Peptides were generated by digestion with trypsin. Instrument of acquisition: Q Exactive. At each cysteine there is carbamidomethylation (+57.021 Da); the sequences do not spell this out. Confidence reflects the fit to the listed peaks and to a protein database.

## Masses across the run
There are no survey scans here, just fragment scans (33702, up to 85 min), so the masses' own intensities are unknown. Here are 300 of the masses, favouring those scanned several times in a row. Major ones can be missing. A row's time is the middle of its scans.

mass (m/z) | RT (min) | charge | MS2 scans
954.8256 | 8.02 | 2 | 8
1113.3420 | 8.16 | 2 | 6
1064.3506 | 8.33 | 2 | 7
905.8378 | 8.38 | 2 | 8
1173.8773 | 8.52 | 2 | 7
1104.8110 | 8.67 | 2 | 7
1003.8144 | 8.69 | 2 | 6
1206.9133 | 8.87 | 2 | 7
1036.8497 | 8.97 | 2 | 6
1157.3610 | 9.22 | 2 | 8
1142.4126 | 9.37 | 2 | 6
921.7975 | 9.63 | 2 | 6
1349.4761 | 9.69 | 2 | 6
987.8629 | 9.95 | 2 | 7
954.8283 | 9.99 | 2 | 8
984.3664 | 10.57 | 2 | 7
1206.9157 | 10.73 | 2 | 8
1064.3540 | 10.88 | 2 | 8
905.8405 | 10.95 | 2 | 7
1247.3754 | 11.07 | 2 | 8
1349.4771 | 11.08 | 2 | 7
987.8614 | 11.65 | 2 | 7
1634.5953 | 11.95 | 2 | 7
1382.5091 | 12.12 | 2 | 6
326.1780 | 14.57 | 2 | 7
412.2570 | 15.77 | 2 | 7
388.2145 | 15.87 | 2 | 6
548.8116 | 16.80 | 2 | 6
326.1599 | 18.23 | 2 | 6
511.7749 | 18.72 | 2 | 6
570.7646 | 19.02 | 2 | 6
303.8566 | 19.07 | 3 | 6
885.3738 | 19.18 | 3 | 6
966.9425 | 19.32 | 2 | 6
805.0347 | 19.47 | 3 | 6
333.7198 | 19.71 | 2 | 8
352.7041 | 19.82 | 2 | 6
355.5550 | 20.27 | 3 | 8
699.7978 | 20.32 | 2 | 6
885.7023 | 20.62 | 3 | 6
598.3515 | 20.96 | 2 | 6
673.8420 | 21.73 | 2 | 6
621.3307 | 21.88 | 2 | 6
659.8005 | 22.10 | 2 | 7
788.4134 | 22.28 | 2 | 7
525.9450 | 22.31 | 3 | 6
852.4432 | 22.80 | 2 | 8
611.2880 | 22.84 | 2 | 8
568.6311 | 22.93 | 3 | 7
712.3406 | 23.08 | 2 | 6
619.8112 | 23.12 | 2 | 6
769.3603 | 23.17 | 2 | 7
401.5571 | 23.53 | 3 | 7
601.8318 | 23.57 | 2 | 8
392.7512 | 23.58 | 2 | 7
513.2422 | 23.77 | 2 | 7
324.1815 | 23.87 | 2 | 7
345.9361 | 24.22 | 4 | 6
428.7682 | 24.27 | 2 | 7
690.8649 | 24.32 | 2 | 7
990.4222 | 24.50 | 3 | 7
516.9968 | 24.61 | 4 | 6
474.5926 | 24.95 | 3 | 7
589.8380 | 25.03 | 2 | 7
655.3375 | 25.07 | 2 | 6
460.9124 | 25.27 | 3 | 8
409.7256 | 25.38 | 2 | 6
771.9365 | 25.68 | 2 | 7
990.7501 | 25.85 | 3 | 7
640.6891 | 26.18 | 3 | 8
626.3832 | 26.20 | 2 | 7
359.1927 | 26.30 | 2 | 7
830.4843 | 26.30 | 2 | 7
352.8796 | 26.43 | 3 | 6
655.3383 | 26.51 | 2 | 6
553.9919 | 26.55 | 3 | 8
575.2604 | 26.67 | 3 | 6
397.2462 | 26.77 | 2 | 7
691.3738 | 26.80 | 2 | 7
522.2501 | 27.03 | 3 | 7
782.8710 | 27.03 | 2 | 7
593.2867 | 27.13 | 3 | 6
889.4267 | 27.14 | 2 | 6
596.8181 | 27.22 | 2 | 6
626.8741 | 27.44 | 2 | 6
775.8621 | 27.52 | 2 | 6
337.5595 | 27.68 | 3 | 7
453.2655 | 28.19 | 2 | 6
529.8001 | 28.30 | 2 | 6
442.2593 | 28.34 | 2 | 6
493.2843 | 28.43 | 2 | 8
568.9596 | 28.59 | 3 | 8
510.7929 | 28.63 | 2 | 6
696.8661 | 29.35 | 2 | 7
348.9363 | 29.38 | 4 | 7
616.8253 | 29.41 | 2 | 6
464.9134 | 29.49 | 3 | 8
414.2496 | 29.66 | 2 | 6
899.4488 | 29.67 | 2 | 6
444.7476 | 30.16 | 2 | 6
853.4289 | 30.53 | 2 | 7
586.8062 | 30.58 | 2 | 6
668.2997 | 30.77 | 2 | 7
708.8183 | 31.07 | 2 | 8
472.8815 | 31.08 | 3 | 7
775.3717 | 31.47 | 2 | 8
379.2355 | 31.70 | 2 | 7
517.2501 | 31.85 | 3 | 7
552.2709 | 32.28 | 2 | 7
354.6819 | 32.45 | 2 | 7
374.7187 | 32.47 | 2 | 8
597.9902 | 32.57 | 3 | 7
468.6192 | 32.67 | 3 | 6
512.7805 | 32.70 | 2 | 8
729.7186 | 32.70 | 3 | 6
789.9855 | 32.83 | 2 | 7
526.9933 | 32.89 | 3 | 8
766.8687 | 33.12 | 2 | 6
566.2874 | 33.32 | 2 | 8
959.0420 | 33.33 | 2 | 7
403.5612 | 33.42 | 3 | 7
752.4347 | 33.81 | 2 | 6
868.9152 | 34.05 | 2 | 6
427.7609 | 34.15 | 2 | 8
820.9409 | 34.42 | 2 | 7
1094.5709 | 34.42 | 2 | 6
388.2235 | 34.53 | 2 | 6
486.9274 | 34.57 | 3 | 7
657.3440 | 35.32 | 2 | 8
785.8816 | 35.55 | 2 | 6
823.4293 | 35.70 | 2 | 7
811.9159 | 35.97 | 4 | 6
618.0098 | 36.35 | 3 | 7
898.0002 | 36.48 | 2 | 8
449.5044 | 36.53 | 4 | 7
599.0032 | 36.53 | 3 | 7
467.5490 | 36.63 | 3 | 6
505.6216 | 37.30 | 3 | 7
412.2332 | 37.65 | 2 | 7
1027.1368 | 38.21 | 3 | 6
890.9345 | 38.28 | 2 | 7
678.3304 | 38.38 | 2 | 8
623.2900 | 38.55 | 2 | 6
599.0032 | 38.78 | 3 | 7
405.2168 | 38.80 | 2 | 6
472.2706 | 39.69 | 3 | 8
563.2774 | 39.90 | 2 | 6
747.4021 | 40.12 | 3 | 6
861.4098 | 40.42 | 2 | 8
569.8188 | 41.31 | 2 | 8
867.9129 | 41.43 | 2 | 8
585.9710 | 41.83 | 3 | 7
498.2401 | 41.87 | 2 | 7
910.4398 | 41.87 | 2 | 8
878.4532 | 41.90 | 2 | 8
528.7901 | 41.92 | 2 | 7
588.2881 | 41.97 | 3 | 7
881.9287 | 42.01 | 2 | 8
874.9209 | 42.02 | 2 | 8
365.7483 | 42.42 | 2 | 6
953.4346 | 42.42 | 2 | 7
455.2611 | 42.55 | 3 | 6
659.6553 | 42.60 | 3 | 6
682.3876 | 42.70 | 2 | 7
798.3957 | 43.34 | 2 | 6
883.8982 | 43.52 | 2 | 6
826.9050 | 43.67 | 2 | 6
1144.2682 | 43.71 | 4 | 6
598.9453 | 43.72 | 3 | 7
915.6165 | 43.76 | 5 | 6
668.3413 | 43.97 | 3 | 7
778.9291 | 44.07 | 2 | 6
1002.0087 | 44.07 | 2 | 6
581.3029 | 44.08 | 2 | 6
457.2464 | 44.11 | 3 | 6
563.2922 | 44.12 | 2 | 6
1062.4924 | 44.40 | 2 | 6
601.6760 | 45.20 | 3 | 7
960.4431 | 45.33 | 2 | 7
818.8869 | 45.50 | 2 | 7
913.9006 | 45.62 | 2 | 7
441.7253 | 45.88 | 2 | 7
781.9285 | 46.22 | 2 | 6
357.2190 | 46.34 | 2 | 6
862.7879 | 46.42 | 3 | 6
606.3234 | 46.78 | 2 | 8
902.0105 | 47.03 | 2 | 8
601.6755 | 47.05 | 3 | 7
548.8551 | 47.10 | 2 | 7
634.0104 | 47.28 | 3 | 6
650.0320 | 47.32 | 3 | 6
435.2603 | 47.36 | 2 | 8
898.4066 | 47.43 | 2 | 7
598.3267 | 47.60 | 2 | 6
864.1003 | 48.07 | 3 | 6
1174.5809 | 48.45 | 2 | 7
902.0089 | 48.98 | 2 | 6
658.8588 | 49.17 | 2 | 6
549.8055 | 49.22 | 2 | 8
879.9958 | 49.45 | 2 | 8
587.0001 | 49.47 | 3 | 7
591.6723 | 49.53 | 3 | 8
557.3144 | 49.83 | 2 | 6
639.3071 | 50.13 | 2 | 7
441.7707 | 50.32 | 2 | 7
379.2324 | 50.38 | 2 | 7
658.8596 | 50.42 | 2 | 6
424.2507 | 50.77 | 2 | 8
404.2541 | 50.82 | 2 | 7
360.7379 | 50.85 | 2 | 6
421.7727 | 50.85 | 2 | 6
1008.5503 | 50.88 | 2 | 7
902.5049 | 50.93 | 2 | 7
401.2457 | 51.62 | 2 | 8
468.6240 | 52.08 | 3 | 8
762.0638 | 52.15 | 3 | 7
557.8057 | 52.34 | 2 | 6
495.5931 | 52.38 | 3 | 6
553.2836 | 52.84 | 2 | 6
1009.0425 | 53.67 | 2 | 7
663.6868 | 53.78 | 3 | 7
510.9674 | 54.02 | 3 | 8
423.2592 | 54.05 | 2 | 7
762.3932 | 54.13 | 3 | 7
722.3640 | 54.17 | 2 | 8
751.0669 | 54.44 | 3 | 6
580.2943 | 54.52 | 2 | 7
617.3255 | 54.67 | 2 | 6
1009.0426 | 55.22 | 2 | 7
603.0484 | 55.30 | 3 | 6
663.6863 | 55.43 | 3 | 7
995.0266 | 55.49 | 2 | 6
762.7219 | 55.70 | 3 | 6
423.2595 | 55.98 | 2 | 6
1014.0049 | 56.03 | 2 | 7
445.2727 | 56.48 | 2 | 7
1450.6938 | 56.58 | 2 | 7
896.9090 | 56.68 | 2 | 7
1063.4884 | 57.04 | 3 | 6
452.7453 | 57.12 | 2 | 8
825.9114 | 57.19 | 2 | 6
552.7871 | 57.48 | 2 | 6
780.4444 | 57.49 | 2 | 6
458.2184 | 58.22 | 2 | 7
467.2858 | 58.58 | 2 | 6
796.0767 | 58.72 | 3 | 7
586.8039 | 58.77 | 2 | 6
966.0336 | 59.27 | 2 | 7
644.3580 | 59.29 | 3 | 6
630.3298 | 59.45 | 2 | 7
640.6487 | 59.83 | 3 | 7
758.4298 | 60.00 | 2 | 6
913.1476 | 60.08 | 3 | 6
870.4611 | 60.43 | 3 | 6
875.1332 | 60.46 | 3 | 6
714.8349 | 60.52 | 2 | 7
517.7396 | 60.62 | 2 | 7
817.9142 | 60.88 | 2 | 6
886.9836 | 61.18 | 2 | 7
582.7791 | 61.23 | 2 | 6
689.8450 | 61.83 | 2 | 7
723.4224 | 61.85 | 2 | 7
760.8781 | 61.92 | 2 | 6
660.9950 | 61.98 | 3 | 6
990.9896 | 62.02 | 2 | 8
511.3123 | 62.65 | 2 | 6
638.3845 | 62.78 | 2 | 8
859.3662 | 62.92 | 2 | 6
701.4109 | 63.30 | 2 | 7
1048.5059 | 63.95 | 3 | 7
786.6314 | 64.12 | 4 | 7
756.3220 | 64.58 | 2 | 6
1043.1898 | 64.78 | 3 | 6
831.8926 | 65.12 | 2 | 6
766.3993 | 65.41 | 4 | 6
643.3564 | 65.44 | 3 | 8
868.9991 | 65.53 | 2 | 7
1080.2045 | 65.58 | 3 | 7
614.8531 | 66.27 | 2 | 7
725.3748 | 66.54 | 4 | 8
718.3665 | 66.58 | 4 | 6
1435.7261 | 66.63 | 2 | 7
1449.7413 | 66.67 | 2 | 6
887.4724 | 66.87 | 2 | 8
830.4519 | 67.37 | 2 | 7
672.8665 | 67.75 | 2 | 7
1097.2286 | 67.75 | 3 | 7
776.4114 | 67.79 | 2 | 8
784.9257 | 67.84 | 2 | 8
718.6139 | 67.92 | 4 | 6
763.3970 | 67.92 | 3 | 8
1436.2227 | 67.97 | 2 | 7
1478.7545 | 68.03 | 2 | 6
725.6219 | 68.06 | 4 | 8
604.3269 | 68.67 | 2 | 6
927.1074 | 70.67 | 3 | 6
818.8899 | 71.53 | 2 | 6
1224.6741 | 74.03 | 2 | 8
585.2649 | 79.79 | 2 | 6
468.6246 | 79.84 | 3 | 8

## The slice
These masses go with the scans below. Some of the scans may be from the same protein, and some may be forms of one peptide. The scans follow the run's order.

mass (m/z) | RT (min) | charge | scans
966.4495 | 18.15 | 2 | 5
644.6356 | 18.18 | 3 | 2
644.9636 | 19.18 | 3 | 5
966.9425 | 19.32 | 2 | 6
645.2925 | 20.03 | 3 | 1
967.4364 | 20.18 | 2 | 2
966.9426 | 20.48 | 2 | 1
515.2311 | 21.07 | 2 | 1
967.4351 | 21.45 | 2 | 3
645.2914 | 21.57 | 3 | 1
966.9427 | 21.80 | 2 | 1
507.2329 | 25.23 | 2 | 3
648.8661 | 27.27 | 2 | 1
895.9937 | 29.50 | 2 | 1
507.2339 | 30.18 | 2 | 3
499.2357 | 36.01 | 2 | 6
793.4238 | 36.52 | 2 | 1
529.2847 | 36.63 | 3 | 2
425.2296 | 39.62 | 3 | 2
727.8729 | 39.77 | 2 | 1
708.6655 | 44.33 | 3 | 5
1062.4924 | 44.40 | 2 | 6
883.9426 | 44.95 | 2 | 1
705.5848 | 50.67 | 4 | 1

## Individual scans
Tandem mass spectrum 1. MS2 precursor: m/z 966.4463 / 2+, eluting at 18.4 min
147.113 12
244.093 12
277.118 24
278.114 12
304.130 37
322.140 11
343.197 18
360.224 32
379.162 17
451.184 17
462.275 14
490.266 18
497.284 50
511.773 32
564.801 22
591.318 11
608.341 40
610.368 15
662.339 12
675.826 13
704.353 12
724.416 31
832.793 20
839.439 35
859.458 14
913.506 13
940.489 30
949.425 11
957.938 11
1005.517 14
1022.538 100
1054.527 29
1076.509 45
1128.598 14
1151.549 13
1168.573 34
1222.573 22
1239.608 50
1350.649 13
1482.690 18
Interpreted peaks: 147.11: y1 | 244.09: int(EN) | 277.12: int(FE) | 304.13: b3-H2O | 322.14: b3 | 343.20: y3-NH3 | 360.22: y3 | 451.18: b4 | 497.28: y4 | 610.37: y5 | 675.83: y12-NH3++ | 724.42: y6 | 839.44: y7 | 940.49: y8 | 957.94: parent-NH3++ | 1054.53: y9 | 1151.55: y10-NH3 | 1168.57: y10 | 1222.57: y11-NH3 | 1239.61: y11 | 1350.65: y12-NH3
Interpretation: SSFENQANNTDNIHNVK
ID confidence: firm, 99%

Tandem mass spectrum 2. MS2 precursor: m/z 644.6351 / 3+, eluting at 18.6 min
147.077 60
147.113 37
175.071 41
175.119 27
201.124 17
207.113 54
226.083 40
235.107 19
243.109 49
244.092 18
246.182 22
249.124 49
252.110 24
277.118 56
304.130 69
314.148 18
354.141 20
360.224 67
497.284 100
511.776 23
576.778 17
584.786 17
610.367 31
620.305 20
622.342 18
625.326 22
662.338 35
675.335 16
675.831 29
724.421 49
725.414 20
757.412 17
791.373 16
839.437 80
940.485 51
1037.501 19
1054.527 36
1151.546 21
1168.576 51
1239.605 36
The same neutral mass as scan 1, at another charge and at about the same time. Shared peaks include scan 1's y3, y4, y5, y7, y8, y9, y10 and y11.
Interpreted peaks: 147.08: a2 | 147.11: y1 | 175.07: b2 | 207.11: int(SF-CO) | 226.08: int(EN-H2O) | 235.11: int(SF) | 243.11: int(NQ) | 244.09: int(EN) | 246.18: y2 | 249.12: int(FE-CO) | 252.11: int(HN) | 277.12: int(FE) | 304.13: b3-H2O | 314.15: int(NQA) | 360.22: y3 | 497.28: y4 | 584.79: y10++ | 610.37: y5 | 620.31: y11++ | 675.34: y12-H2O++ | 839.44: y7 | 940.49: y8 | 1037.50: y9-NH3 | 1054.53: y9 | 1151.55: y10-NH3 | 1168.58: y10 | 1239.61: y11
Interpretation: SSFENQANNTDNIHNVK
ID confidence: firm, 99%

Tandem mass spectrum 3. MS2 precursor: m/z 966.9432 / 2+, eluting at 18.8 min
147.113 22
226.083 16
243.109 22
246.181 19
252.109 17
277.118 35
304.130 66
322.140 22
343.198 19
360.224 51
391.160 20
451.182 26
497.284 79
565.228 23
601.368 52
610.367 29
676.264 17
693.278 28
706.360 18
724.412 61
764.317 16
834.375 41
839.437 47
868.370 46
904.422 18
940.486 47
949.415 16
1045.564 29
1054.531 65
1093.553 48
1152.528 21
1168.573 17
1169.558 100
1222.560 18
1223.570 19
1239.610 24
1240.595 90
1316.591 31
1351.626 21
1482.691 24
Compared with scan 2, the neutral mass is about 0.99 Da heavier. Shared peaks include that scan's y1, y2, y3, y4, y5, y7, y8 and y9. Moved by the same mass: scan 2's y10 to 1169.56, y11 to 1240.60.
Interpreted peaks: 147.11: y1 | 243.11: int(NQ) | 246.18: y2 | 252.11: int(HN) | 277.12: int(FE) | 304.13: b3-H2O | 322.14: b3 | 343.20: y3-NH3 | 360.22: y3 | 391.16: int(FEN) | 451.18: b4 | 497.28: y4 | 565.23: b5 | 610.37: y5 | 676.26: b6-NH3 | 693.28: b6 | 724.41: y6 | 764.32: b7 | 839.44: y7 | 940.49: y8 | 1054.53: y9 | 1152.53: y10-NH3 | 1169.56: y10 | 1223.57: y11-NH3 | 1240.60: y11 | 1351.63: y12-NH3 | 1482.69: y13
Interpretation: SSFENQAN(deam)NTDNIHNVK
ID confidence: fair, 80%
Close rivals: SSFENQANN(deam)TDNIHNVK, speculative, 15%

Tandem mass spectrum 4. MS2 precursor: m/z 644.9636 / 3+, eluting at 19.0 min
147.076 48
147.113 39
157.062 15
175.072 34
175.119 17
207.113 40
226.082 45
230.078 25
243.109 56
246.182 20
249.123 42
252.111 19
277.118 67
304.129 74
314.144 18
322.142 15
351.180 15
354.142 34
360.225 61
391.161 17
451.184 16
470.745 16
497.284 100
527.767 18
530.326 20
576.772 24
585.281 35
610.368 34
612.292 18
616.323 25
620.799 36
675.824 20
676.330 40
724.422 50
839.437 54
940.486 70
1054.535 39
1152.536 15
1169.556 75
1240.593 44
Relative to scan 2, this peptide measures about 0.99 Da heavier. The peaks in common include scan 2's y1, y2, y3, y4, y5, y7, y8 and y9. Shifted by that mass, divided by the ion's charge: that scan's y10 to 1169.56, y10++ to 585.28, y11 to 1240.59, y11++ to 620.80.
Interpreted peaks: 147.08: a2 | 147.11: y1 | 157.06: b2-H2O | 175.07: b2 | 230.08: int(N(deam)N) | 243.11: int(NQ) | 246.18: y2 | 249.12: int(FE-CO) | 252.11: int(HN) | 277.12: int(FE) | 304.13: b3-H2O | 314.14: int(NQA) | 322.14: b3 | 351.18: int(HNV) | 360.23: y3 | 391.16: int(FEN) | 451.18: b4 | 470.75: y8++ | 497.28: y4 | 527.77: y9++ | 576.77: y10-NH3++ | 585.28: y10++ | 610.37: y5 | 612.29: y11-NH3++ | 620.80: y11++ | 675.82: y12-H2O++ | 839.44: y7 | 940.49: y8 | 1054.54: y9 | 1152.54: y10-NH3 | 1169.56: y10 | 1240.59: y11
Interpretation: SSFENQAN(deam)NTDNIHNVK
ID confidence: good, 95%

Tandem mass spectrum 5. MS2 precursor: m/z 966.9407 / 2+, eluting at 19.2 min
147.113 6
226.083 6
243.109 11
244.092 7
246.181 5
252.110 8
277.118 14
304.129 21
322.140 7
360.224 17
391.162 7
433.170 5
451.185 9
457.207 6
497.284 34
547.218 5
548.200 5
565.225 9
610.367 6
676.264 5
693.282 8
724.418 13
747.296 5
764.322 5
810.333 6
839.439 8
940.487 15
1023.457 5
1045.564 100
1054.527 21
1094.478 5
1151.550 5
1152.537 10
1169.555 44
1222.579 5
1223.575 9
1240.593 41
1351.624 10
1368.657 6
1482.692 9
Same neutral mass as scan 4, in a different charge state and at about the same time. Shared peaks include that scan's y3, y4, y5, y7, y8, y9, y10 and y11.
Interpreted peaks: 147.11: y1 | 226.08: int(EN-H2O) | 243.11: int(NQ) | 244.09: int(EN) | 246.18: y2 | 252.11: int(HN) | 277.12: int(FE) | 304.13: b3-H2O | 322.14: b3 | 360.22: y3 | 391.16: int(FEN) | 433.17: b4-H2O | 451.19: b4 | 497.28: y4 | 547.22: b5-H2O | 548.20: b5-NH3 | 565.23: b5 | 610.37: y5 | 676.26: b6-NH3 | 693.28: b6 | 747.30: b7-NH3 | 764.32: b7 | 839.44: y7 | 940.49: y8 | 1054.53: y9 | 1151.55: y10-H2O | 1152.54: y10-NH3 | 1169.56: y10 | 1222.58: y11-H2O | 1223.58: y11-NH3 | 1240.59: y11 | 1351.62: y12-NH3 | 1368.66: y12 | 1482.69: y13
Interpretation: SSFENQAN(deam)NTDNIHNVK
ID confidence: good, 90%
Close rivals: SSFENQANN(deam)TDNIHNVK, speculative, 5%

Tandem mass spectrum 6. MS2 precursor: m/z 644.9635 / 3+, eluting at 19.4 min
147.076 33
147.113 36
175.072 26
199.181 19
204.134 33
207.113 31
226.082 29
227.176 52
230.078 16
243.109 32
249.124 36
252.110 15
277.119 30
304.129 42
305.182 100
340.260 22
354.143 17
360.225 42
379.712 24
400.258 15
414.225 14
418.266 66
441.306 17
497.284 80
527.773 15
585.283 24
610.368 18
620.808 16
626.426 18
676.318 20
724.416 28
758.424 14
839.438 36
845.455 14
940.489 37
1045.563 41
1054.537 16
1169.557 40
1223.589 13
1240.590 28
Same precursor as scan 4 and at about the same time. Shared peaks include that scan's y5, y7, y8, y9, y9++, y10, y10++ and y11.
Interpreted peaks: 147.08: a2 | 147.11: y1 | 175.07: b2 | 230.08: int(N(deam)N) | 243.11: int(NQ) | 249.12: int(FE-CO) | 252.11: int(HN) | 277.12: int(FE) | 304.13: b3-H2O | 360.23: y3 | 497.28: y4 | 527.77: y9++ | 585.28: y10++ | 610.37: y5 | 676.32: y12-NH3++ | 724.42: y6 | 839.44: y7 | 940.49: y8 | 1054.54: y9 | 1169.56: y10 | 1240.59: y11
Interpretation: SSFENQAN(deam)NTDNIHNVK
ID confidence: good, 95%

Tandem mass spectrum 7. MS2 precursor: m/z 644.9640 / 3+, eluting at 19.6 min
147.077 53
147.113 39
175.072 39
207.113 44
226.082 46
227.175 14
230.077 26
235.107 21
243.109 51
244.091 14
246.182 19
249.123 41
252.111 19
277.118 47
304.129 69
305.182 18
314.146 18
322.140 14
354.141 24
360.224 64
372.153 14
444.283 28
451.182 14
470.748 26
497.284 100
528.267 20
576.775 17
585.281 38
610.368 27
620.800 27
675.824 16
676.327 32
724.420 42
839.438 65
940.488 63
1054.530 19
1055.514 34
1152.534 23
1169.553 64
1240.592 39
Same precursor as scan 4. A modification may sit on another residue here, which would move the fragments between the two sites. The peaks in common include scan 4's y5, y7, y8, y8++, y10, y10++, y11 and y11++.
Interpreted peaks: 147.08: a2 | 147.11: y1 | 175.07: b2 | 207.11: int(SF-CO) | 226.08: int(EN-H2O) | 230.08: int(NN(deam)) | 235.11: int(SF) | 243.11: int(NQ) | 244.09: int(EN) | 246.18: y2 | 249.12: int(FE-CO) | 252.11: int(HN) | 277.12: int(FE) | 304.13: b3-H2O | 314.15: int(NQA) | 322.14: b3 | 354.14: int(ENQ-H2O) | 360.22: y3 | 372.15: int(ENQ) | 451.18: b4 | 470.75: y8++ | 497.28: y4 | 576.78: y10-NH3++ | 585.28: y10++ | 610.37: y5 | 620.80: y11++ | 675.82: y12-H2O++ | 839.44: y7 | 940.49: y8 | 1055.51: y9 | 1152.53: y10-NH3 | 1169.55: y10 | 1240.59: y11
Interpretation: SSFENQANN(deam)TDNIHNVK
ID confidence: good, 85%
Close rivals: SSFENQAN(deam)NTDNIHNVK, speculative, 15%

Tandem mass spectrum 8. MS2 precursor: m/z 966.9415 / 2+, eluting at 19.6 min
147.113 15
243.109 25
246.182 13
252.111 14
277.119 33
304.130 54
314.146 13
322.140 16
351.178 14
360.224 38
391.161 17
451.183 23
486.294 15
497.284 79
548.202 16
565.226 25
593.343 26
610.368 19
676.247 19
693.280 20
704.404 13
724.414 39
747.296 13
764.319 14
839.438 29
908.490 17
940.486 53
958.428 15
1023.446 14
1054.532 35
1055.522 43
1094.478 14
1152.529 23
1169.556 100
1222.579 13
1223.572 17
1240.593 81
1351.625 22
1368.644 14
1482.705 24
The same neutral mass as scan 6, in a different charge state and at about the same time. A modification may sit on another residue here, which would move the fragments between the two sites. The peaks in common include scan 6's y3, y4, y5, y6, y7, y8, y10 and y11.
Interpreted peaks: 147.11: y1 | 243.11: int(NQ) | 246.18: y2 | 252.11: int(HN) | 277.12: int(FE) | 304.13: b3-H2O | 314.15: int(NQA) | 322.14: b3 | 351.18: int(HNV) | 360.22: y3 | 391.16: int(FEN) | 451.18: b4 | 497.28: y4 | 548.20: b5-NH3 | 565.23: b5 | 593.34: y5-NH3 | 610.37: y5 | 693.28: b6 | 724.41: y6 | 747.30: b7-NH3 | 764.32: b7 | 839.44: y7 | 940.49: y8 | 958.43: parent-NH3++ | 1055.52: y9 | 1152.53: y10-NH3 | 1169.56: y10 | 1222.58: y11-H2O | 1223.57: y11-NH3 | 1240.59: y11 | 1351.63: y12-NH3 | 1368.64: y12 | 1482.71: y13
Interpretation: SSFENQANN(deam)TDNIHNVK
ID confidence: good, 85%
Close rivals: SSFENQAN(deam)NTDNIHNVK, speculative, 15%

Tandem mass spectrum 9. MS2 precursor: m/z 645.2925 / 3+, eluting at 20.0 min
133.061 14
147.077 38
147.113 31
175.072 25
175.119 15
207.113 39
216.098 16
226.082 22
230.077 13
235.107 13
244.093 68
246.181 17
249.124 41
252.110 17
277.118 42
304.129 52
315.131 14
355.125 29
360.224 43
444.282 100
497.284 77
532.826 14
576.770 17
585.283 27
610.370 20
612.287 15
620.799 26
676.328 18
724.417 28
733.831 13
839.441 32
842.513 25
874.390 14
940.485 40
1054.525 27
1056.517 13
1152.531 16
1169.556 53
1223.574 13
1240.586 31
Interpreted peaks: 147.08: a2 | 147.11: y1 | 175.07: b2 | 207.11: int(SF-CO) | 216.10: int(NT) | 230.08: int(N(deam)N) | 235.11: int(SF) | 244.09: int(N(deam)Q) | 246.18: y2 | 249.12: int(FE-CO) | 252.11: int(HN) | 277.12: int(FE) | 304.13: b3-H2O | 315.13: int(N(deam)QA) | 360.22: y3 | 497.28: y4 | 576.77: y10-NH3++ | 585.28: y10++ | 610.37: y5 | 612.29: y11-NH3++ | 620.80: y11++ | 724.42: y6 | 733.83: y13-NH3++ | 839.44: y7 | 940.49: y8 | 1054.53: y9 | 1152.53: y10-NH3 | 1169.56: y10 | 1223.57: y11-NH3 | 1240.59: y11
Interpretation: SSFEN(deam)QAN(deam)NTDNIHNVK
ID confidence: tentative, 45%
Close rivals: SSFENQ(deam)AN(deam)NTDNIHNVK, speculative, 25%; SSFEN(deam)QANN(deam)TDNIHNVK, speculative, 10%; SSFENQ(deam)ANN(deam)TDNIHNVK, speculative, 5%

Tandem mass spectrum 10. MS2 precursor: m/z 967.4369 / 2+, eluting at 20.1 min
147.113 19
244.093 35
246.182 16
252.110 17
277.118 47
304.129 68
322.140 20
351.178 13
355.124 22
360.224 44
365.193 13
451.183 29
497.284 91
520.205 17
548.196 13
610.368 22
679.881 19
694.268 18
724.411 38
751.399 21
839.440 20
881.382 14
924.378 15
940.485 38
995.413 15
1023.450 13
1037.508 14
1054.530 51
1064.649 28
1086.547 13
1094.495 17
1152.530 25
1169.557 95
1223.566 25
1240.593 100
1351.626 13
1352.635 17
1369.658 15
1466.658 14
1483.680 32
Relative to scan 7, this peptide measures about 0.99 Da heavier. Recurring here: scan 7's y2, y3, y4, y5, y7, y8, y10 and y11.
Interpreted peaks: 147.11: y1 | 244.09: int(EN) | 246.18: y2 | 252.11: int(HN) | 277.12: int(FE) | 304.13: b3-H2O | 322.14: b3 | 351.18: int(HNV) | 360.22: y3 | 365.19: int(NIH) | 451.18: b4 | 497.28: y4 | 520.21: int(FENQ(deam)) | 548.20: b5-NH3 | 610.37: y5 | 694.27: b6 | 724.41: y6 | 839.44: y7 | 940.49: y8 | 1037.51: y9-NH3 | 1054.53: y9 | 1152.53: y10-NH3 | 1169.56: y10 | 1223.57: y11-NH3 | 1240.59: y11 | 1351.63: y12-H2O | 1352.64: y12-H2O 13C | 1466.66: y13-NH3 | 1483.68: y13
Interpretation: SSFENQ(deam)AN(deam)NTDNIHNVK
ID confidence: fair, 70%
Close rivals: SSFEN(deam)QAN(deam)NTDNIHNVK, speculative, 15%; SSFENQ(deam)ANN(deam)TDNIHNVK, speculative, 10%

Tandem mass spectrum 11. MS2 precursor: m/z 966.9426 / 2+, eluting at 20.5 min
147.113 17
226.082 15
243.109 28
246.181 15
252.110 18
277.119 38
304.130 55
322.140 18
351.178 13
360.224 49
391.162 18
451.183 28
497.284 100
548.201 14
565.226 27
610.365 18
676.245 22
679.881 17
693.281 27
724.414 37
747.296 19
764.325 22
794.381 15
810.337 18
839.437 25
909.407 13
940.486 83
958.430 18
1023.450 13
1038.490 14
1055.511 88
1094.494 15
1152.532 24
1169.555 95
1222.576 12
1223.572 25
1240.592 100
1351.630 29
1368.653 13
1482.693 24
The same neutral mass as scan 7, in a different charge state. Shared peaks include scan 7's y3, y4, y5, y7, y8, y9, y10 and y11.
Interpreted peaks: 147.11: y1 | 243.11: int(NQ) | 246.18: y2 | 252.11: int(HN) | 277.12: int(FE) | 304.13: b3-H2O | 322.14: b3 | 351.18: int(HNV) | 360.22: y3 | 391.16: int(FEN) | 451.18: b4 | 497.28: y4 | 548.20: b5-NH3 | 565.23: b5 | 610.37: y5 | 693.28: b6 | 724.41: y6 | 747.30: b7-NH3 | 764.33: b7 | 839.44: y7 | 940.49: y8 | 958.43: parent-NH3++ | 1038.49: y9-NH3 | 1055.51: y9 | 1152.53: y10-NH3 | 1169.56: y10 | 1222.58: y11-H2O | 1223.57: y11-NH3 | 1240.59: y11 | 1351.63: y12-NH3 | 1368.65: y12 | 1482.69: y13
Interpretation: SSFENQANN(deam)TDNIHNVK
ID confidence: firm, 99%

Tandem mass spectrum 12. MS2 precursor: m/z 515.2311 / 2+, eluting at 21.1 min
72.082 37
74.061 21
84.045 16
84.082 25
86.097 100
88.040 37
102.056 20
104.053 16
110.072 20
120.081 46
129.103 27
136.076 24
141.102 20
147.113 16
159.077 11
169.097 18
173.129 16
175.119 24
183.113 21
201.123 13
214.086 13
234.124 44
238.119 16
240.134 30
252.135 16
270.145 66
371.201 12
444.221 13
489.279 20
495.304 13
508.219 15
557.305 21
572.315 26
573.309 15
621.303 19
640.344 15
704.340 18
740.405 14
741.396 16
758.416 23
Interpreted peaks: 84.05: imm. E-H2O | 86.10: imm. L/I | 102.06: imm. E | 104.05: imm. M | 120.08: imm. F | 175.12: y1 | 234.12: a2 | 444.22: y4-CH4SO | 508.22: y4 | 557.31: y5-CH4SO | 621.30: y5 | 704.34: y6-CH4SO
Interpretation: NFM(ox)IEM(ox)GR
ID confidence: good, 90%

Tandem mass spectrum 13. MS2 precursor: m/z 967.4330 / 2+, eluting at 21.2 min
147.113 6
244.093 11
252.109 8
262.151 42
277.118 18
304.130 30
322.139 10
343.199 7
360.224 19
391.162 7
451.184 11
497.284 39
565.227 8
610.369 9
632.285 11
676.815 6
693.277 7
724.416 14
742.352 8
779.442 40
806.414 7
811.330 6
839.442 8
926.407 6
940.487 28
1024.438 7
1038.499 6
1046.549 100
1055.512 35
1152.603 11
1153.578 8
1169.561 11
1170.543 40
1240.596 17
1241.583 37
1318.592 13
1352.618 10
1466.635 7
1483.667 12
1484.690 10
Against scan 11, this peptide measures about 0.98 Da heavier. Shared peaks include scan 11's y1, y3, y4, y5, y6, y7, y8 and y9. Moved by the same mass: scan 11's y10 to 1170.54, y11 to 1241.58, y13 to 1483.67.
Interpreted peaks: 147.11: y1 | 244.09: int(EN) | 252.11: int(HN) | 277.12: int(FE) | 304.13: b3-H2O | 322.14: b3 | 343.20: y3-NH3 | 360.22: y3 | 391.16: int(FEN) | 451.18: b4 | 497.28: y4 | 565.23: b5 | 610.37: y5 | 676.82: y12-NH3++ | 693.28: b6 | 724.42: y6 | 742.35: y13++ | 839.44: y7 | 940.49: y8 | 1038.50: y9-NH3 | 1055.51: y9 | 1170.54: y10 | 1241.58: y11 | 1352.62: y12-NH3 | 1466.64: y13-NH3 | 1483.67: y13
Interpretation: SSFENQAN(deam)N(deam)TDNIHNVK
ID confidence: good, 95%

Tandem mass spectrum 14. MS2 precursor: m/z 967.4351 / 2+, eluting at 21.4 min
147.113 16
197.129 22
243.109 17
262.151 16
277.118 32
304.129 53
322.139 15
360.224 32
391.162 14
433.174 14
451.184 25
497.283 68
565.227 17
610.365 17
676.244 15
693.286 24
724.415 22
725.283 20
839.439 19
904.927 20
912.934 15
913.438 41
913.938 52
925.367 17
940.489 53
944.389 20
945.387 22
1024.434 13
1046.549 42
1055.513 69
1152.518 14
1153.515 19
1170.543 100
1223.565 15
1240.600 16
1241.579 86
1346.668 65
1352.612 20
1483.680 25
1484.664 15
The same precursor as scan 13 and at about the same time. Recurring here: scan 13's y5, y6, y7, y8, y9, y10, y11 and y13.
Interpreted peaks: 147.11: y1 | 243.11: int(NQ) | 277.12: int(FE) | 304.13: b3-H2O | 322.14: b3 | 360.22: y3 | 391.16: int(FEN) | 433.17: b4-H2O | 451.18: b4 | 497.28: y4 | 565.23: b5 | 610.37: y5 | 693.29: b6 | 724.42: y6 | 839.44: y7 | 940.49: y8 | 1055.51: y9 | 1153.52: y10-NH3 | 1170.54: y10 | 1223.57: y11-H2O | 1241.58: y11 | 1352.61: y12-NH3 | 1483.68: y13
Interpretation: SSFENQAN(deam)N(deam)TDNIHNVK
ID confidence: firm, 99%

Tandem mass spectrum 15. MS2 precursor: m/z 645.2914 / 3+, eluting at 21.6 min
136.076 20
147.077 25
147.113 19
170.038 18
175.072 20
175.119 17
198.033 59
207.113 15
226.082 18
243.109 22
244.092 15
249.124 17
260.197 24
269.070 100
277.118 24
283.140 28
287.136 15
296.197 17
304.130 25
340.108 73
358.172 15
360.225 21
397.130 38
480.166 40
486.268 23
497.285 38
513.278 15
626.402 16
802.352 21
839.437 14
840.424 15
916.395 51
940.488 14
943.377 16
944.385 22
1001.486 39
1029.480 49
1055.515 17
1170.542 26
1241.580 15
Same neutral mass as scan 13, in a different charge state and at about the same time. The peaks in common include scan 13's y1, y3, y4, y7, y8, y9, y10 and y11.
Interpreted peaks: 147.08: a2 | 147.11: y1 | 175.07: b2 | 304.13: b3-H2O | 360.23: y3 | 497.29: y4 | 839.44: y7 | 940.49: y8 | 1055.52: y9 | 1170.54: y10 | 1241.58: y11
Interpretation: SSFENQAN(deam)N(deam)TDNIHNVK
ID confidence: good, 90%

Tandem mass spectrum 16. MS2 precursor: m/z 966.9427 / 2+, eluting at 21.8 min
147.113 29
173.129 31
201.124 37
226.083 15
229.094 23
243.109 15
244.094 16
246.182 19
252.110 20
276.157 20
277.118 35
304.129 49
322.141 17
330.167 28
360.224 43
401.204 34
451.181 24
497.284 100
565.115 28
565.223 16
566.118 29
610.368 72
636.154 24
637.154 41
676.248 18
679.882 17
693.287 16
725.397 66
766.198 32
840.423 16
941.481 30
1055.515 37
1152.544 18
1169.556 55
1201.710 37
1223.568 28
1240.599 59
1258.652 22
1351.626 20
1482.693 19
The same precursor as scan 11. A modification may sit on another residue here, which would move the fragments between the two sites. The peaks in common include that scan's y2, y3, y4, y5, y9, y10, y11 and y13.
Interpreted peaks: 147.11: y1 | 226.08: int(EN-H2O) | 229.09: int(NN) | 243.11: int(NQ) | 244.09: int(EN) | 246.18: y2 | 252.11: int(HN) | 277.12: int(FE) | 304.13: b3-H2O | 322.14: b3 | 360.22: y3 | 451.18: b4 | 497.28: y4 | 565.22: b5 | 610.37: y5 | 676.25: b6-NH3 | 693.29: b6 | 725.40: y6 | 840.42: y7 | 941.48: y8 | 1055.52: y9 | 1152.54: y10-NH3 | 1169.56: y10 | 1223.57: y11-NH3 | 1240.60: y11 | 1351.63: y12-NH3 | 1482.69: y13
Interpretation: SSFENQANNTDN(deam)IHNVK
ID confidence: firm, 99%

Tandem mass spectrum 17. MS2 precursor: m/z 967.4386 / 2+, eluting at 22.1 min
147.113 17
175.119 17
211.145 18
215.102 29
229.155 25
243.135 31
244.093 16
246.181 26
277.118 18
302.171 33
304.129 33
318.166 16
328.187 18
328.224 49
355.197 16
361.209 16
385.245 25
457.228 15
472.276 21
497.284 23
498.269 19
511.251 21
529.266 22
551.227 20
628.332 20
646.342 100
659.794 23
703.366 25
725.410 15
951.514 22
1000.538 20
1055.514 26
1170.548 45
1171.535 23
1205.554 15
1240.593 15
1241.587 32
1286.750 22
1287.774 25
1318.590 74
The same precursor as scan 14. A modification may sit on another residue here, which would move the fragments between the two sites. The peaks in common include that scan's y1, y9, y10 and y11.
Interpreted peaks: 147.11: y1 | 229.16: y2-NH3 | 246.18: y2 | 304.13: b3-H2O | 361.21: y3 | 498.27: y4 | 1055.51: y9 | 1170.55: y10 | 1241.59: y11
Interpretation: SSFENQAN(deam)NTDNIHN(deam)VK
ID confidence: fair, 70%

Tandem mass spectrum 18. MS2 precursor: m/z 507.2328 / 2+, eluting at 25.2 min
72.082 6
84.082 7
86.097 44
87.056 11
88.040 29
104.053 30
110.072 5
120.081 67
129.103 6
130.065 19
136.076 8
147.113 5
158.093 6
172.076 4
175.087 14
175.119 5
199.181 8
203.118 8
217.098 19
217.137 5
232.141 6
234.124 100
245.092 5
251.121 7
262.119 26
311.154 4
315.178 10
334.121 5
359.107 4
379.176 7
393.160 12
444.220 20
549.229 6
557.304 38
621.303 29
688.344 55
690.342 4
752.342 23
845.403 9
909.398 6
Interpreted peaks: 86.10: imm. L/I | 87.06: a1 | 104.05: imm. M | 120.08: imm. F | 158.09: y1-NH3 | 175.12: y1 | 232.14: y2 | 234.12: a2 | 245.09: b2-NH3 | 262.12: b2 | 311.15: y5++ | 315.18: y3-CH4SO | 379.18: y3 | 393.16: b3 | 444.22: y4-CH4SO | 557.30: y5-CH4SO | 621.30: y5 | 688.34: y6-CH4SO | 752.34: y6
Interpretation: NFMIEM(ox)GR
ID confidence: good, 95%

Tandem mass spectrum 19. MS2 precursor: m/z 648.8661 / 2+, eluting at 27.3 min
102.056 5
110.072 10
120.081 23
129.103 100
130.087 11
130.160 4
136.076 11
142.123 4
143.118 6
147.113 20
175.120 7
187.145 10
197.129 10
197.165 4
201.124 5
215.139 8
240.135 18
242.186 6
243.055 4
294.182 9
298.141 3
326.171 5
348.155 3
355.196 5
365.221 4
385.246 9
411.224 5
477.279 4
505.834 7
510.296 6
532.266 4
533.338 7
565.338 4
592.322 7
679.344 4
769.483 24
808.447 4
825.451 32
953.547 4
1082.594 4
Interpreted peaks: 102.06: imm. E | 120.08: imm. F | 129.10: y1-H2O | 130.09: y1-NH3 | 136.08: imm. Y | 147.11: y1 | 187.15: a2 | 197.13: b2-H2O | 215.14: b2 | 294.18: y2 | 326.17: b3-H2O | 348.16: int(PYS) | 355.20: int(EKP) | 365.22: y3 | 477.28: y8++ | 565.34: y5 | 592.32: y10++ | 679.34: int(PYSLAF) | 825.45: y7 | 953.55: y8 | 1082.59: y9
Interpretation: ITEKPYSLAFK
ID confidence: firm, 99%

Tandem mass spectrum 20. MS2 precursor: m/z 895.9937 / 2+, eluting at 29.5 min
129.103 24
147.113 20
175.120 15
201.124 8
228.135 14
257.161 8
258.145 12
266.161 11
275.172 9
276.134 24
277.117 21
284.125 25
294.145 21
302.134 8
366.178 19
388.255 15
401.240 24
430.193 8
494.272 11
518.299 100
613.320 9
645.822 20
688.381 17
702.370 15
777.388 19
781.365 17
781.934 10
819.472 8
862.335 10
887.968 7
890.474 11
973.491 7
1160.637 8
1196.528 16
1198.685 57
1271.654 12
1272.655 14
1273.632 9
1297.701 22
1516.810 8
Interpreted peaks: 129.10: y1-H2O | 147.11: y1 | 201.12: a2 | 257.16: y2-H2O | 258.15: y2-NH3 | 275.17: y2 | 366.18: b3 | 388.26: y3 | 494.27: b4 | 613.32: b5-H2O | 645.82: b11++ | 702.37: b12++ | 781.93: y13++ | 819.47: y7 | 1160.64: y10 | 1297.70: y11 | 1516.81: b13
Interpretation: DIHKHNNIFGNILQK
ID confidence: firm, 99%

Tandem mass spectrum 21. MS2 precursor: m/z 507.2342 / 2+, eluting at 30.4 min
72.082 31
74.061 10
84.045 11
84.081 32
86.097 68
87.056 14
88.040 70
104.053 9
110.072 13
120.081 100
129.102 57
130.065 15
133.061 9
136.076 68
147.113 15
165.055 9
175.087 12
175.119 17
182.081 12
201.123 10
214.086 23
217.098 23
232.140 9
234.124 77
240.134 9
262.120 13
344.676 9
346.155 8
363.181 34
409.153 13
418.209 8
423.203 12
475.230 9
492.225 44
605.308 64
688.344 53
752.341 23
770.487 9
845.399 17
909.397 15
The same precursor as scan 18, but 5 min later. A modification may sit on another residue here, which would move the fragments between the two sites. The peaks in common include that scan's b2, y1, y2 and y6.
Interpreted peaks: 84.05: imm. E-H2O | 86.10: imm. L/I | 87.06: a1 | 104.05: imm. M | 120.08: imm. F | 175.12: y1 | 232.14: y2 | 234.12: a2 | 262.12: b2 | 346.16: y3-NH3 | 363.18: y3 | 409.15: b3 | 475.23: parent-CH4SO++ | 492.23: y4 | 605.31: y5 | 688.34: y6-CH4SO | 752.34: y6
Interpretation: NFM(ox)IEMGR
ID confidence: firm, 99%

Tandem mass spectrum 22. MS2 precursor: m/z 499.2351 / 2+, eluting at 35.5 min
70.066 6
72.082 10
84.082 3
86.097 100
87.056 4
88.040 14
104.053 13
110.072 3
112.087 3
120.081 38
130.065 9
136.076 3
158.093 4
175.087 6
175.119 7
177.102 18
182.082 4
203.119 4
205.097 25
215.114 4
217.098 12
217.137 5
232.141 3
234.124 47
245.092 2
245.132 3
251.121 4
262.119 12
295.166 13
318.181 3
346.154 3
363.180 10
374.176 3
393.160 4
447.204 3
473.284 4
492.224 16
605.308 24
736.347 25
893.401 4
Relative to scan 18, this peptide measures about 16.00 Da lighter. The peaks in common include scan 18's b2, b3, y1 and y2. Moved by the same mass: that scan's y3 to 363.18, y5 to 605.31, y6 to 736.35.
Interpreted peaks: 86.10: imm. L/I | 87.06: a1 | 104.05: imm. M | 112.09: imm. R-NH3 | 120.08: imm. F | 158.09: y1-NH3 | 175.12: y1 | 215.11: y2-NH3 | 217.14: int(MI-CO) | 232.14: y2 | 234.12: a2 | 245.09: b2-NH3 | 245.13: int(MI) | 262.12: b2 | 346.15: y3-NH3 | 363.18: y3 | 374.18: int(MIE) | 393.16: b3 | 492.22: y4 | 605.31: y5 | 736.35: y6
Interpretation: NFMIEMGR
ID confidence: firm, 99%

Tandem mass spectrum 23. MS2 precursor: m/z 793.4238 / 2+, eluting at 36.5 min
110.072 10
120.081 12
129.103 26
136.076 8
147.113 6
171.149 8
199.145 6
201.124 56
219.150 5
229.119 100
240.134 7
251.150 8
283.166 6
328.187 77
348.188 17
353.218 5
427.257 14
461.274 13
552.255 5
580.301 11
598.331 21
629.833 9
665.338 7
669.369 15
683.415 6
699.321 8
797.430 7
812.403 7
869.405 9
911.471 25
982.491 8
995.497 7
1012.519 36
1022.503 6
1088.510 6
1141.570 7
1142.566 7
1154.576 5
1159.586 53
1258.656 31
Interpreted peaks: 110.07: imm. H | 120.08: imm. F | 129.10: y1-H2O | 147.11: y1 | 171.15: int(VV-CO) | 199.15: int(VV) | 201.12: a2 | 229.12: b2 | 251.15: int(HL) | 328.19: b3 | 348.19: y4 | 427.26: b4 | 461.27: y5 | 580.30: y11++ | 598.33: y6 | 629.83: y12++ | 669.37: y7 | 797.43: y8 | 911.47: y9 | 995.50: y10-NH3 | 1012.52: y10 | 1141.57: y11-H2O | 1142.57: y11-NH3 | 1159.59: y11 | 1258.66: y12
Interpretation: DLVVFTNQAHLGSGK
ID confidence: firm, 99%

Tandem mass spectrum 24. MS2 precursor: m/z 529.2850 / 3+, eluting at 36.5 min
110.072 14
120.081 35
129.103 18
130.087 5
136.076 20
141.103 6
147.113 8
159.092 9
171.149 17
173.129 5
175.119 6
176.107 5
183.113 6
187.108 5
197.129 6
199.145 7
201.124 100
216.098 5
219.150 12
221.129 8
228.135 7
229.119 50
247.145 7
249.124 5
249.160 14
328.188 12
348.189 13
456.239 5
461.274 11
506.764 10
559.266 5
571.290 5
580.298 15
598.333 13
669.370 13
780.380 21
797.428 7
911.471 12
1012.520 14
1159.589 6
The same neutral mass as scan 23, at another charge and at about the same time. The peaks in common include scan 23's y5, y6, y7, y8, y9, y10, y11 and y11++.
Interpreted peaks: 110.07: imm. H | 120.08: imm. F | 129.10: y1-H2O | 130.09: y1-NH3 | 147.11: y1 | 171.15: int(VV-CO) | 187.11: y2-NH3 | 199.15: int(VV) | 201.12: a2 | 216.10: int(TN) | 219.15: int(VF-CO) | 221.13: int(FT-CO) | 229.12: b2 | 247.15: int(VF) | 249.12: int(FT) | 328.19: b3 | 348.19: y4 | 456.24: y9++ | 461.27: y5 | 506.76: y10++ | 571.29: y11-H2O++ | 580.30: y11++ | 598.33: y6 | 669.37: y7 | 797.43: y8 | 911.47: y9 | 1012.52: y10 | 1159.59: y11
Interpretation: DLVVFTNQAHLGSGK
ID confidence: firm, 99%

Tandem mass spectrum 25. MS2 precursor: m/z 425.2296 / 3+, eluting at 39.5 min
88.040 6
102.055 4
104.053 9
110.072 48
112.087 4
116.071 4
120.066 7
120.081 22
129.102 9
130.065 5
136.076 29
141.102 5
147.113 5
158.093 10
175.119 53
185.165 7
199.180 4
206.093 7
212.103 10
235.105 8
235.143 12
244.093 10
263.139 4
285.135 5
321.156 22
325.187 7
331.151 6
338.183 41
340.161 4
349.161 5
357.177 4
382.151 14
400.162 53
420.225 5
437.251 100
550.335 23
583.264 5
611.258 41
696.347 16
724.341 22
Interpreted peaks: 88.04: a1 | 110.07: imm. H | 112.09: imm. R-NH3 | 120.08: imm. F | 136.08: imm. Y | 158.09: y1-NH3 | 175.12: y1 | 212.10: int(PN) | 235.11: a2 | 235.14: int(VY-CO) | 263.14: int(VY) | 285.14: int(FH) | 321.16: y2-NH3 | 325.19: int(PNL) | 338.18: y2 | 349.16: int(HPN) | 382.15: b3-H2O | 400.16: b3 | 420.23: y3-NH3 | 437.25: y3 | 550.34: y4 | 583.26: a5 | 611.26: b5 | 696.35: a6 | 724.34: b6
Interpretation: DFHPNLLVYR
ID confidence: firm, 99%

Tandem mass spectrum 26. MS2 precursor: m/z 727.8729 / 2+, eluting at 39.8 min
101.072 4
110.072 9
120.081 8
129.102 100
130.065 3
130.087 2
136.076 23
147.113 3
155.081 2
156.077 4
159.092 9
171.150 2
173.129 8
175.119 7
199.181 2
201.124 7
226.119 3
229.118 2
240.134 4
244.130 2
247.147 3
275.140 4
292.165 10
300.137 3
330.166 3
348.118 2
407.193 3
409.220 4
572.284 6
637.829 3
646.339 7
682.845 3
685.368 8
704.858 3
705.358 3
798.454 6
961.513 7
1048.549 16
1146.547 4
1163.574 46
Interpreted peaks: 120.08: imm. F | 136.08: imm. Y | 175.12: y1 | 244.13: int(KD) | 275.14: b2-NH3 | 292.17: b2 | 407.19: b3 | 409.22: y3 | 572.28: y4 | 637.83: y10-NH3++ | 646.34: y10++ | 685.37: y5 | 798.45: y6 | 961.51: y7 | 1048.55: y8 | 1146.55: y9-NH3 | 1163.57: y9
Interpretation: YKDSYLLYSFR
ID confidence: firm, 99%

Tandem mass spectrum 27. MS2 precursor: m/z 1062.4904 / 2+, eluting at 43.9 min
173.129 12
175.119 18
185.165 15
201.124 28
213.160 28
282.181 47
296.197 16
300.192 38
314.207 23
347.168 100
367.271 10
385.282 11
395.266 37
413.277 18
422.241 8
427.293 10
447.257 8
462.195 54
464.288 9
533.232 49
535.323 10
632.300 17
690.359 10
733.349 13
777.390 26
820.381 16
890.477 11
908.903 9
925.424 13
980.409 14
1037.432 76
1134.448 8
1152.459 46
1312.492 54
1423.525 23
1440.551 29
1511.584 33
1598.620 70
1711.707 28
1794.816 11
Interpreted peaks: 173.13: int(LS-CO) | 175.12: y1 | 185.17: a2 | 201.12: int(LS) | 213.16: b2 | 282.18: b3-H2O | 296.20: int(LSI-H2O) | 300.19: b3 | 314.21: int(LSI) | 347.17: y3 | 385.28: a4 | 395.27: b4-H2O | 413.28: b4 | 427.29: int(LSIL) | 462.20: y4 | 533.23: y5 | 632.30: y6 | 733.35: y7 | 820.38: y8 | 980.41: y9 | 1037.43: y10 | 1134.45: y11-H2O | 1152.46: y11 | 1312.49: y12 | 1423.53: y13-NH3 | 1440.55: y13 | 1511.58: y14 | 1598.62: y15 | 1711.71: y16
Interpretation: VLSILSAQCN(deam)GCSTVAN(deam)GDR
ID confidence: firm, 99%

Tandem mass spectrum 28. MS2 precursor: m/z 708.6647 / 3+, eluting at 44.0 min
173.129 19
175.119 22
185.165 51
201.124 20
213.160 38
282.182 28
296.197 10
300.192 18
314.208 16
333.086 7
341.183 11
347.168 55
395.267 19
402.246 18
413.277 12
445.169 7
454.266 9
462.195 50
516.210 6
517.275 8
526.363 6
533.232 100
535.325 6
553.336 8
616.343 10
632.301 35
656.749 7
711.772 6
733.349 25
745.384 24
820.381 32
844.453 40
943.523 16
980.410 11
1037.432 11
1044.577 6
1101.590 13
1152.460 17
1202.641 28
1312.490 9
Same neutral mass as scan 27, at another charge and at about the same time. The peaks in common include that scan's y5, y6, y7, y8, y9, y10, y11 and y12.
Interpreted peaks: 173.13: int(LS-CO) | 175.12: y1 | 185.17: a2 | 201.12: int(LS) | 213.16: b2 | 282.18: b3-H2O | 296.20: int(LSI-H2O) | 300.19: b3 | 314.21: int(LSI) | 333.09: int(CN(deam)G) | 347.17: y3 | 395.27: b4-H2O | 413.28: b4 | 445.17: y4-NH3 | 462.20: y4 | 516.21: y5-NH3 | 526.36: b5 | 533.23: y5 | 632.30: y6 | 656.75: y12++ | 711.77: y13-H2O++ | 733.35: y7 | 820.38: y8 | 980.41: y9 | 1037.43: y10 | 1152.46: y11 | 1312.49: y12
Interpretation: VLSILSAQCN(deam)GCSTVAN(deam)GDR
ID confidence: firm, 99%

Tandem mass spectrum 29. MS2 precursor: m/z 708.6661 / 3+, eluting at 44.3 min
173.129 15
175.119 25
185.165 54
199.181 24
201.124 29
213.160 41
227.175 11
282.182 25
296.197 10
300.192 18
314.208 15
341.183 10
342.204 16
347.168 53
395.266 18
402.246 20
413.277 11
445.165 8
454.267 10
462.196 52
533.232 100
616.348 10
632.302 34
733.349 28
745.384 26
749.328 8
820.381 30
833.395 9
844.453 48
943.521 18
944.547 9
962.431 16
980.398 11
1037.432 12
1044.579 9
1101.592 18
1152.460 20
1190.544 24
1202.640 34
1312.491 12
Same precursor as scan 28 and at about the same time. The peaks in common include scan 28's y4, y5, y6, y7, y8, y10, y11 and y12.
Interpreted peaks: 173.13: int(LS-CO) | 175.12: y1 | 185.17: a2 | 199.18: int(IL-CO) | 201.12: int(LS) | 213.16: b2 | 227.18: int(IL) | 282.18: b3-H2O | 296.20: int(LSI-H2O) | 300.19: b3 | 314.21: int(LSI) | 347.17: y3 | 395.27: b4-H2O | 413.28: b4 | 445.17: y4-NH3 | 462.20: y4 | 533.23: y5 | 632.30: y6 | 733.35: y7 | 820.38: y8 | 1037.43: y10 | 1152.46: y11 | 1312.49: y12
Interpretation: VLSILSAQCN(deam)GCSTVAN(deam)GDR
ID confidence: firm, 99%

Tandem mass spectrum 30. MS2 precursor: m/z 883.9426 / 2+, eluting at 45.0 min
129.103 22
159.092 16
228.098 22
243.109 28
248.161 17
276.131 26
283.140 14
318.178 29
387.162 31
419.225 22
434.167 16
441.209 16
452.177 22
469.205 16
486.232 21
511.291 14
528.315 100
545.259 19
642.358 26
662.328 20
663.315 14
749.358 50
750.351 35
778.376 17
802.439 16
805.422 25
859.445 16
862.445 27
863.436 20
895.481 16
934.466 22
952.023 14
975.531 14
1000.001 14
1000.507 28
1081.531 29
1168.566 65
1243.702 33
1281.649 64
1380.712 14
Interpreted peaks: 129.10: y1-H2O | 243.11: int(NQ) | 318.18: y3 | 387.16: b4 | 469.21: b5-NH3 | 486.23: b5 | 511.29: y5-NH3 | 528.32: y5 | 642.36: y6 | 805.42: y7 | 934.47: y8 | 1081.53: y9 | 1168.57: y10 | 1281.65: y11 | 1380.71: y12
Interpretation: GSNQVLSFEYNPIGNK
ID confidence: firm, 99%

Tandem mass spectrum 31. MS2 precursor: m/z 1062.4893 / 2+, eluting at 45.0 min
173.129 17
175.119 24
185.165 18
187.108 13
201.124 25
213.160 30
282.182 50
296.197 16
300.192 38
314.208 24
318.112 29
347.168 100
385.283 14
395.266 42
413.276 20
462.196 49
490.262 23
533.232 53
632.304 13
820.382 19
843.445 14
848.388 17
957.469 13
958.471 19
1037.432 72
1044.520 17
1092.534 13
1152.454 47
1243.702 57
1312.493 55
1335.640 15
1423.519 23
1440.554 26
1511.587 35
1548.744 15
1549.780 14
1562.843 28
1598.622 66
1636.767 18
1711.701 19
Same precursor as scan 27. The peaks in common include scan 27's y8, y10, y11, y12, y13, y14, y15 and y16.
Interpreted peaks: 173.13: int(LS-CO) | 175.12: y1 | 185.17: a2 | 201.12: int(LS) | 213.16: b2 | 282.18: b3-H2O | 296.20: int(LSI-H2O) | 300.19: b3 | 314.21: int(LSI) | 347.17: y3 | 385.28: a4 | 395.27: b4-H2O | 413.28: b4 | 462.20: y4 | 533.23: y5 | 632.30: y6 | 820.38: y8 | 1037.43: y10 | 1152.45: y11 | 1312.49: y12 | 1423.52: y13-NH3 | 1440.55: y13 | 1511.59: y14 | 1598.62: y15 | 1711.70: y16
Interpretation: VLSILSAQCN(deam)GCSTVAN(deam)GDR
ID confidence: firm, 99%

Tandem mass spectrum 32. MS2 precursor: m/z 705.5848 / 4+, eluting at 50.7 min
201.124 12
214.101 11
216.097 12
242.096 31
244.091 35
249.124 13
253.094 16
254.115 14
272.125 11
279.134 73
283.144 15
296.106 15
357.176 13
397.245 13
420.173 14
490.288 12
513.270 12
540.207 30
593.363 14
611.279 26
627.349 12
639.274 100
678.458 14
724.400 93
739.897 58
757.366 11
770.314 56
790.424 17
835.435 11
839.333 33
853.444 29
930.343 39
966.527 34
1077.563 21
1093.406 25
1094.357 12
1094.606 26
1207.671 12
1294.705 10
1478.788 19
Interpreted peaks: 201.12: int(SI) | 242.10: b4++ | 249.12: int(FT) | 253.09: b2 | 254.12: int(PSS-H2O) | 272.13: int(PSS) | 490.29: y4 | 513.27: int(PSSIQ) | 540.21: b5 | 611.28: a6 | 627.35: y5 | 639.27: b6 | 724.40: y6 | 739.90: y13++ | 770.31: b7 | 790.42: y14++ | 835.44: y7-H2O | 853.44: y7 | 930.34: b8 | 966.53: y8 | 1077.56: y9-NH3 | 1093.41: b9 | 1207.67: y10 | 1294.71: y11 | 1478.79: y13
Interpretation: HDETGVMCYFTPSSIQLEPHELTK
ID confidence: firm, 99%

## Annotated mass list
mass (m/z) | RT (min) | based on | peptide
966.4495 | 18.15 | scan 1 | SSFENQANNTDNIHNVK
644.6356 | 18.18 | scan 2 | SSFENQANNTDNIHNVK
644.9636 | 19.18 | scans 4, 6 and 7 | SSFENQAN(deam)NTDNIHNVK
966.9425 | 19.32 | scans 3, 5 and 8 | SSFENQAN(deam)NTDNIHNVK (site uncertain)
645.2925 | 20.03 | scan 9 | SSFEN(deam)QAN(deam)NTDNIHNVK (site uncertain)
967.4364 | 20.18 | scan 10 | SSFENQ(deam)AN(deam)NTDNIHNVK (site uncertain)
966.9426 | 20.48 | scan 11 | SSFENQANN(deam)TDNIHNVK
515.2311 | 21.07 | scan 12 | NFM(ox)IEM(ox)GR
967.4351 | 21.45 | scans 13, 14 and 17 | SSFENQAN(deam)N(deam)TDNIHNVK
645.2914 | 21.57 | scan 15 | SSFENQAN(deam)N(deam)TDNIHNVK
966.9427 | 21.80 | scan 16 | SSFENQANNTDN(deam)IHNVK
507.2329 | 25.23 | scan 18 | NFMIEM(ox)GR
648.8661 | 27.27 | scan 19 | ITEKPYSLAFK
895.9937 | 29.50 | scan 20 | DIHKHNNIFGNILQK
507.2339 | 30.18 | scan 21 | NFM(ox)IEMGR
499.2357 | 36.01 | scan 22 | NFMIEMGR
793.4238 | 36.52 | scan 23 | DLVVFTNQAHLGSGK
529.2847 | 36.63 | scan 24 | DLVVFTNQAHLGSGK
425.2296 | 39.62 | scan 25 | DFHPNLLVYR
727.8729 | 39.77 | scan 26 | YKDSYLLYSFR
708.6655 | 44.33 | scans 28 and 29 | VLSILSAQCN(deam)GCSTVAN(deam)GDR
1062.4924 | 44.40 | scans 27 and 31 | VLSILSAQCN(deam)GCSTVAN(deam)GDR
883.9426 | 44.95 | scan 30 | GSNQVLSFEYNPIGNK
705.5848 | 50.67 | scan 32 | HDETGVMCYFTPSSIQLEPHELTK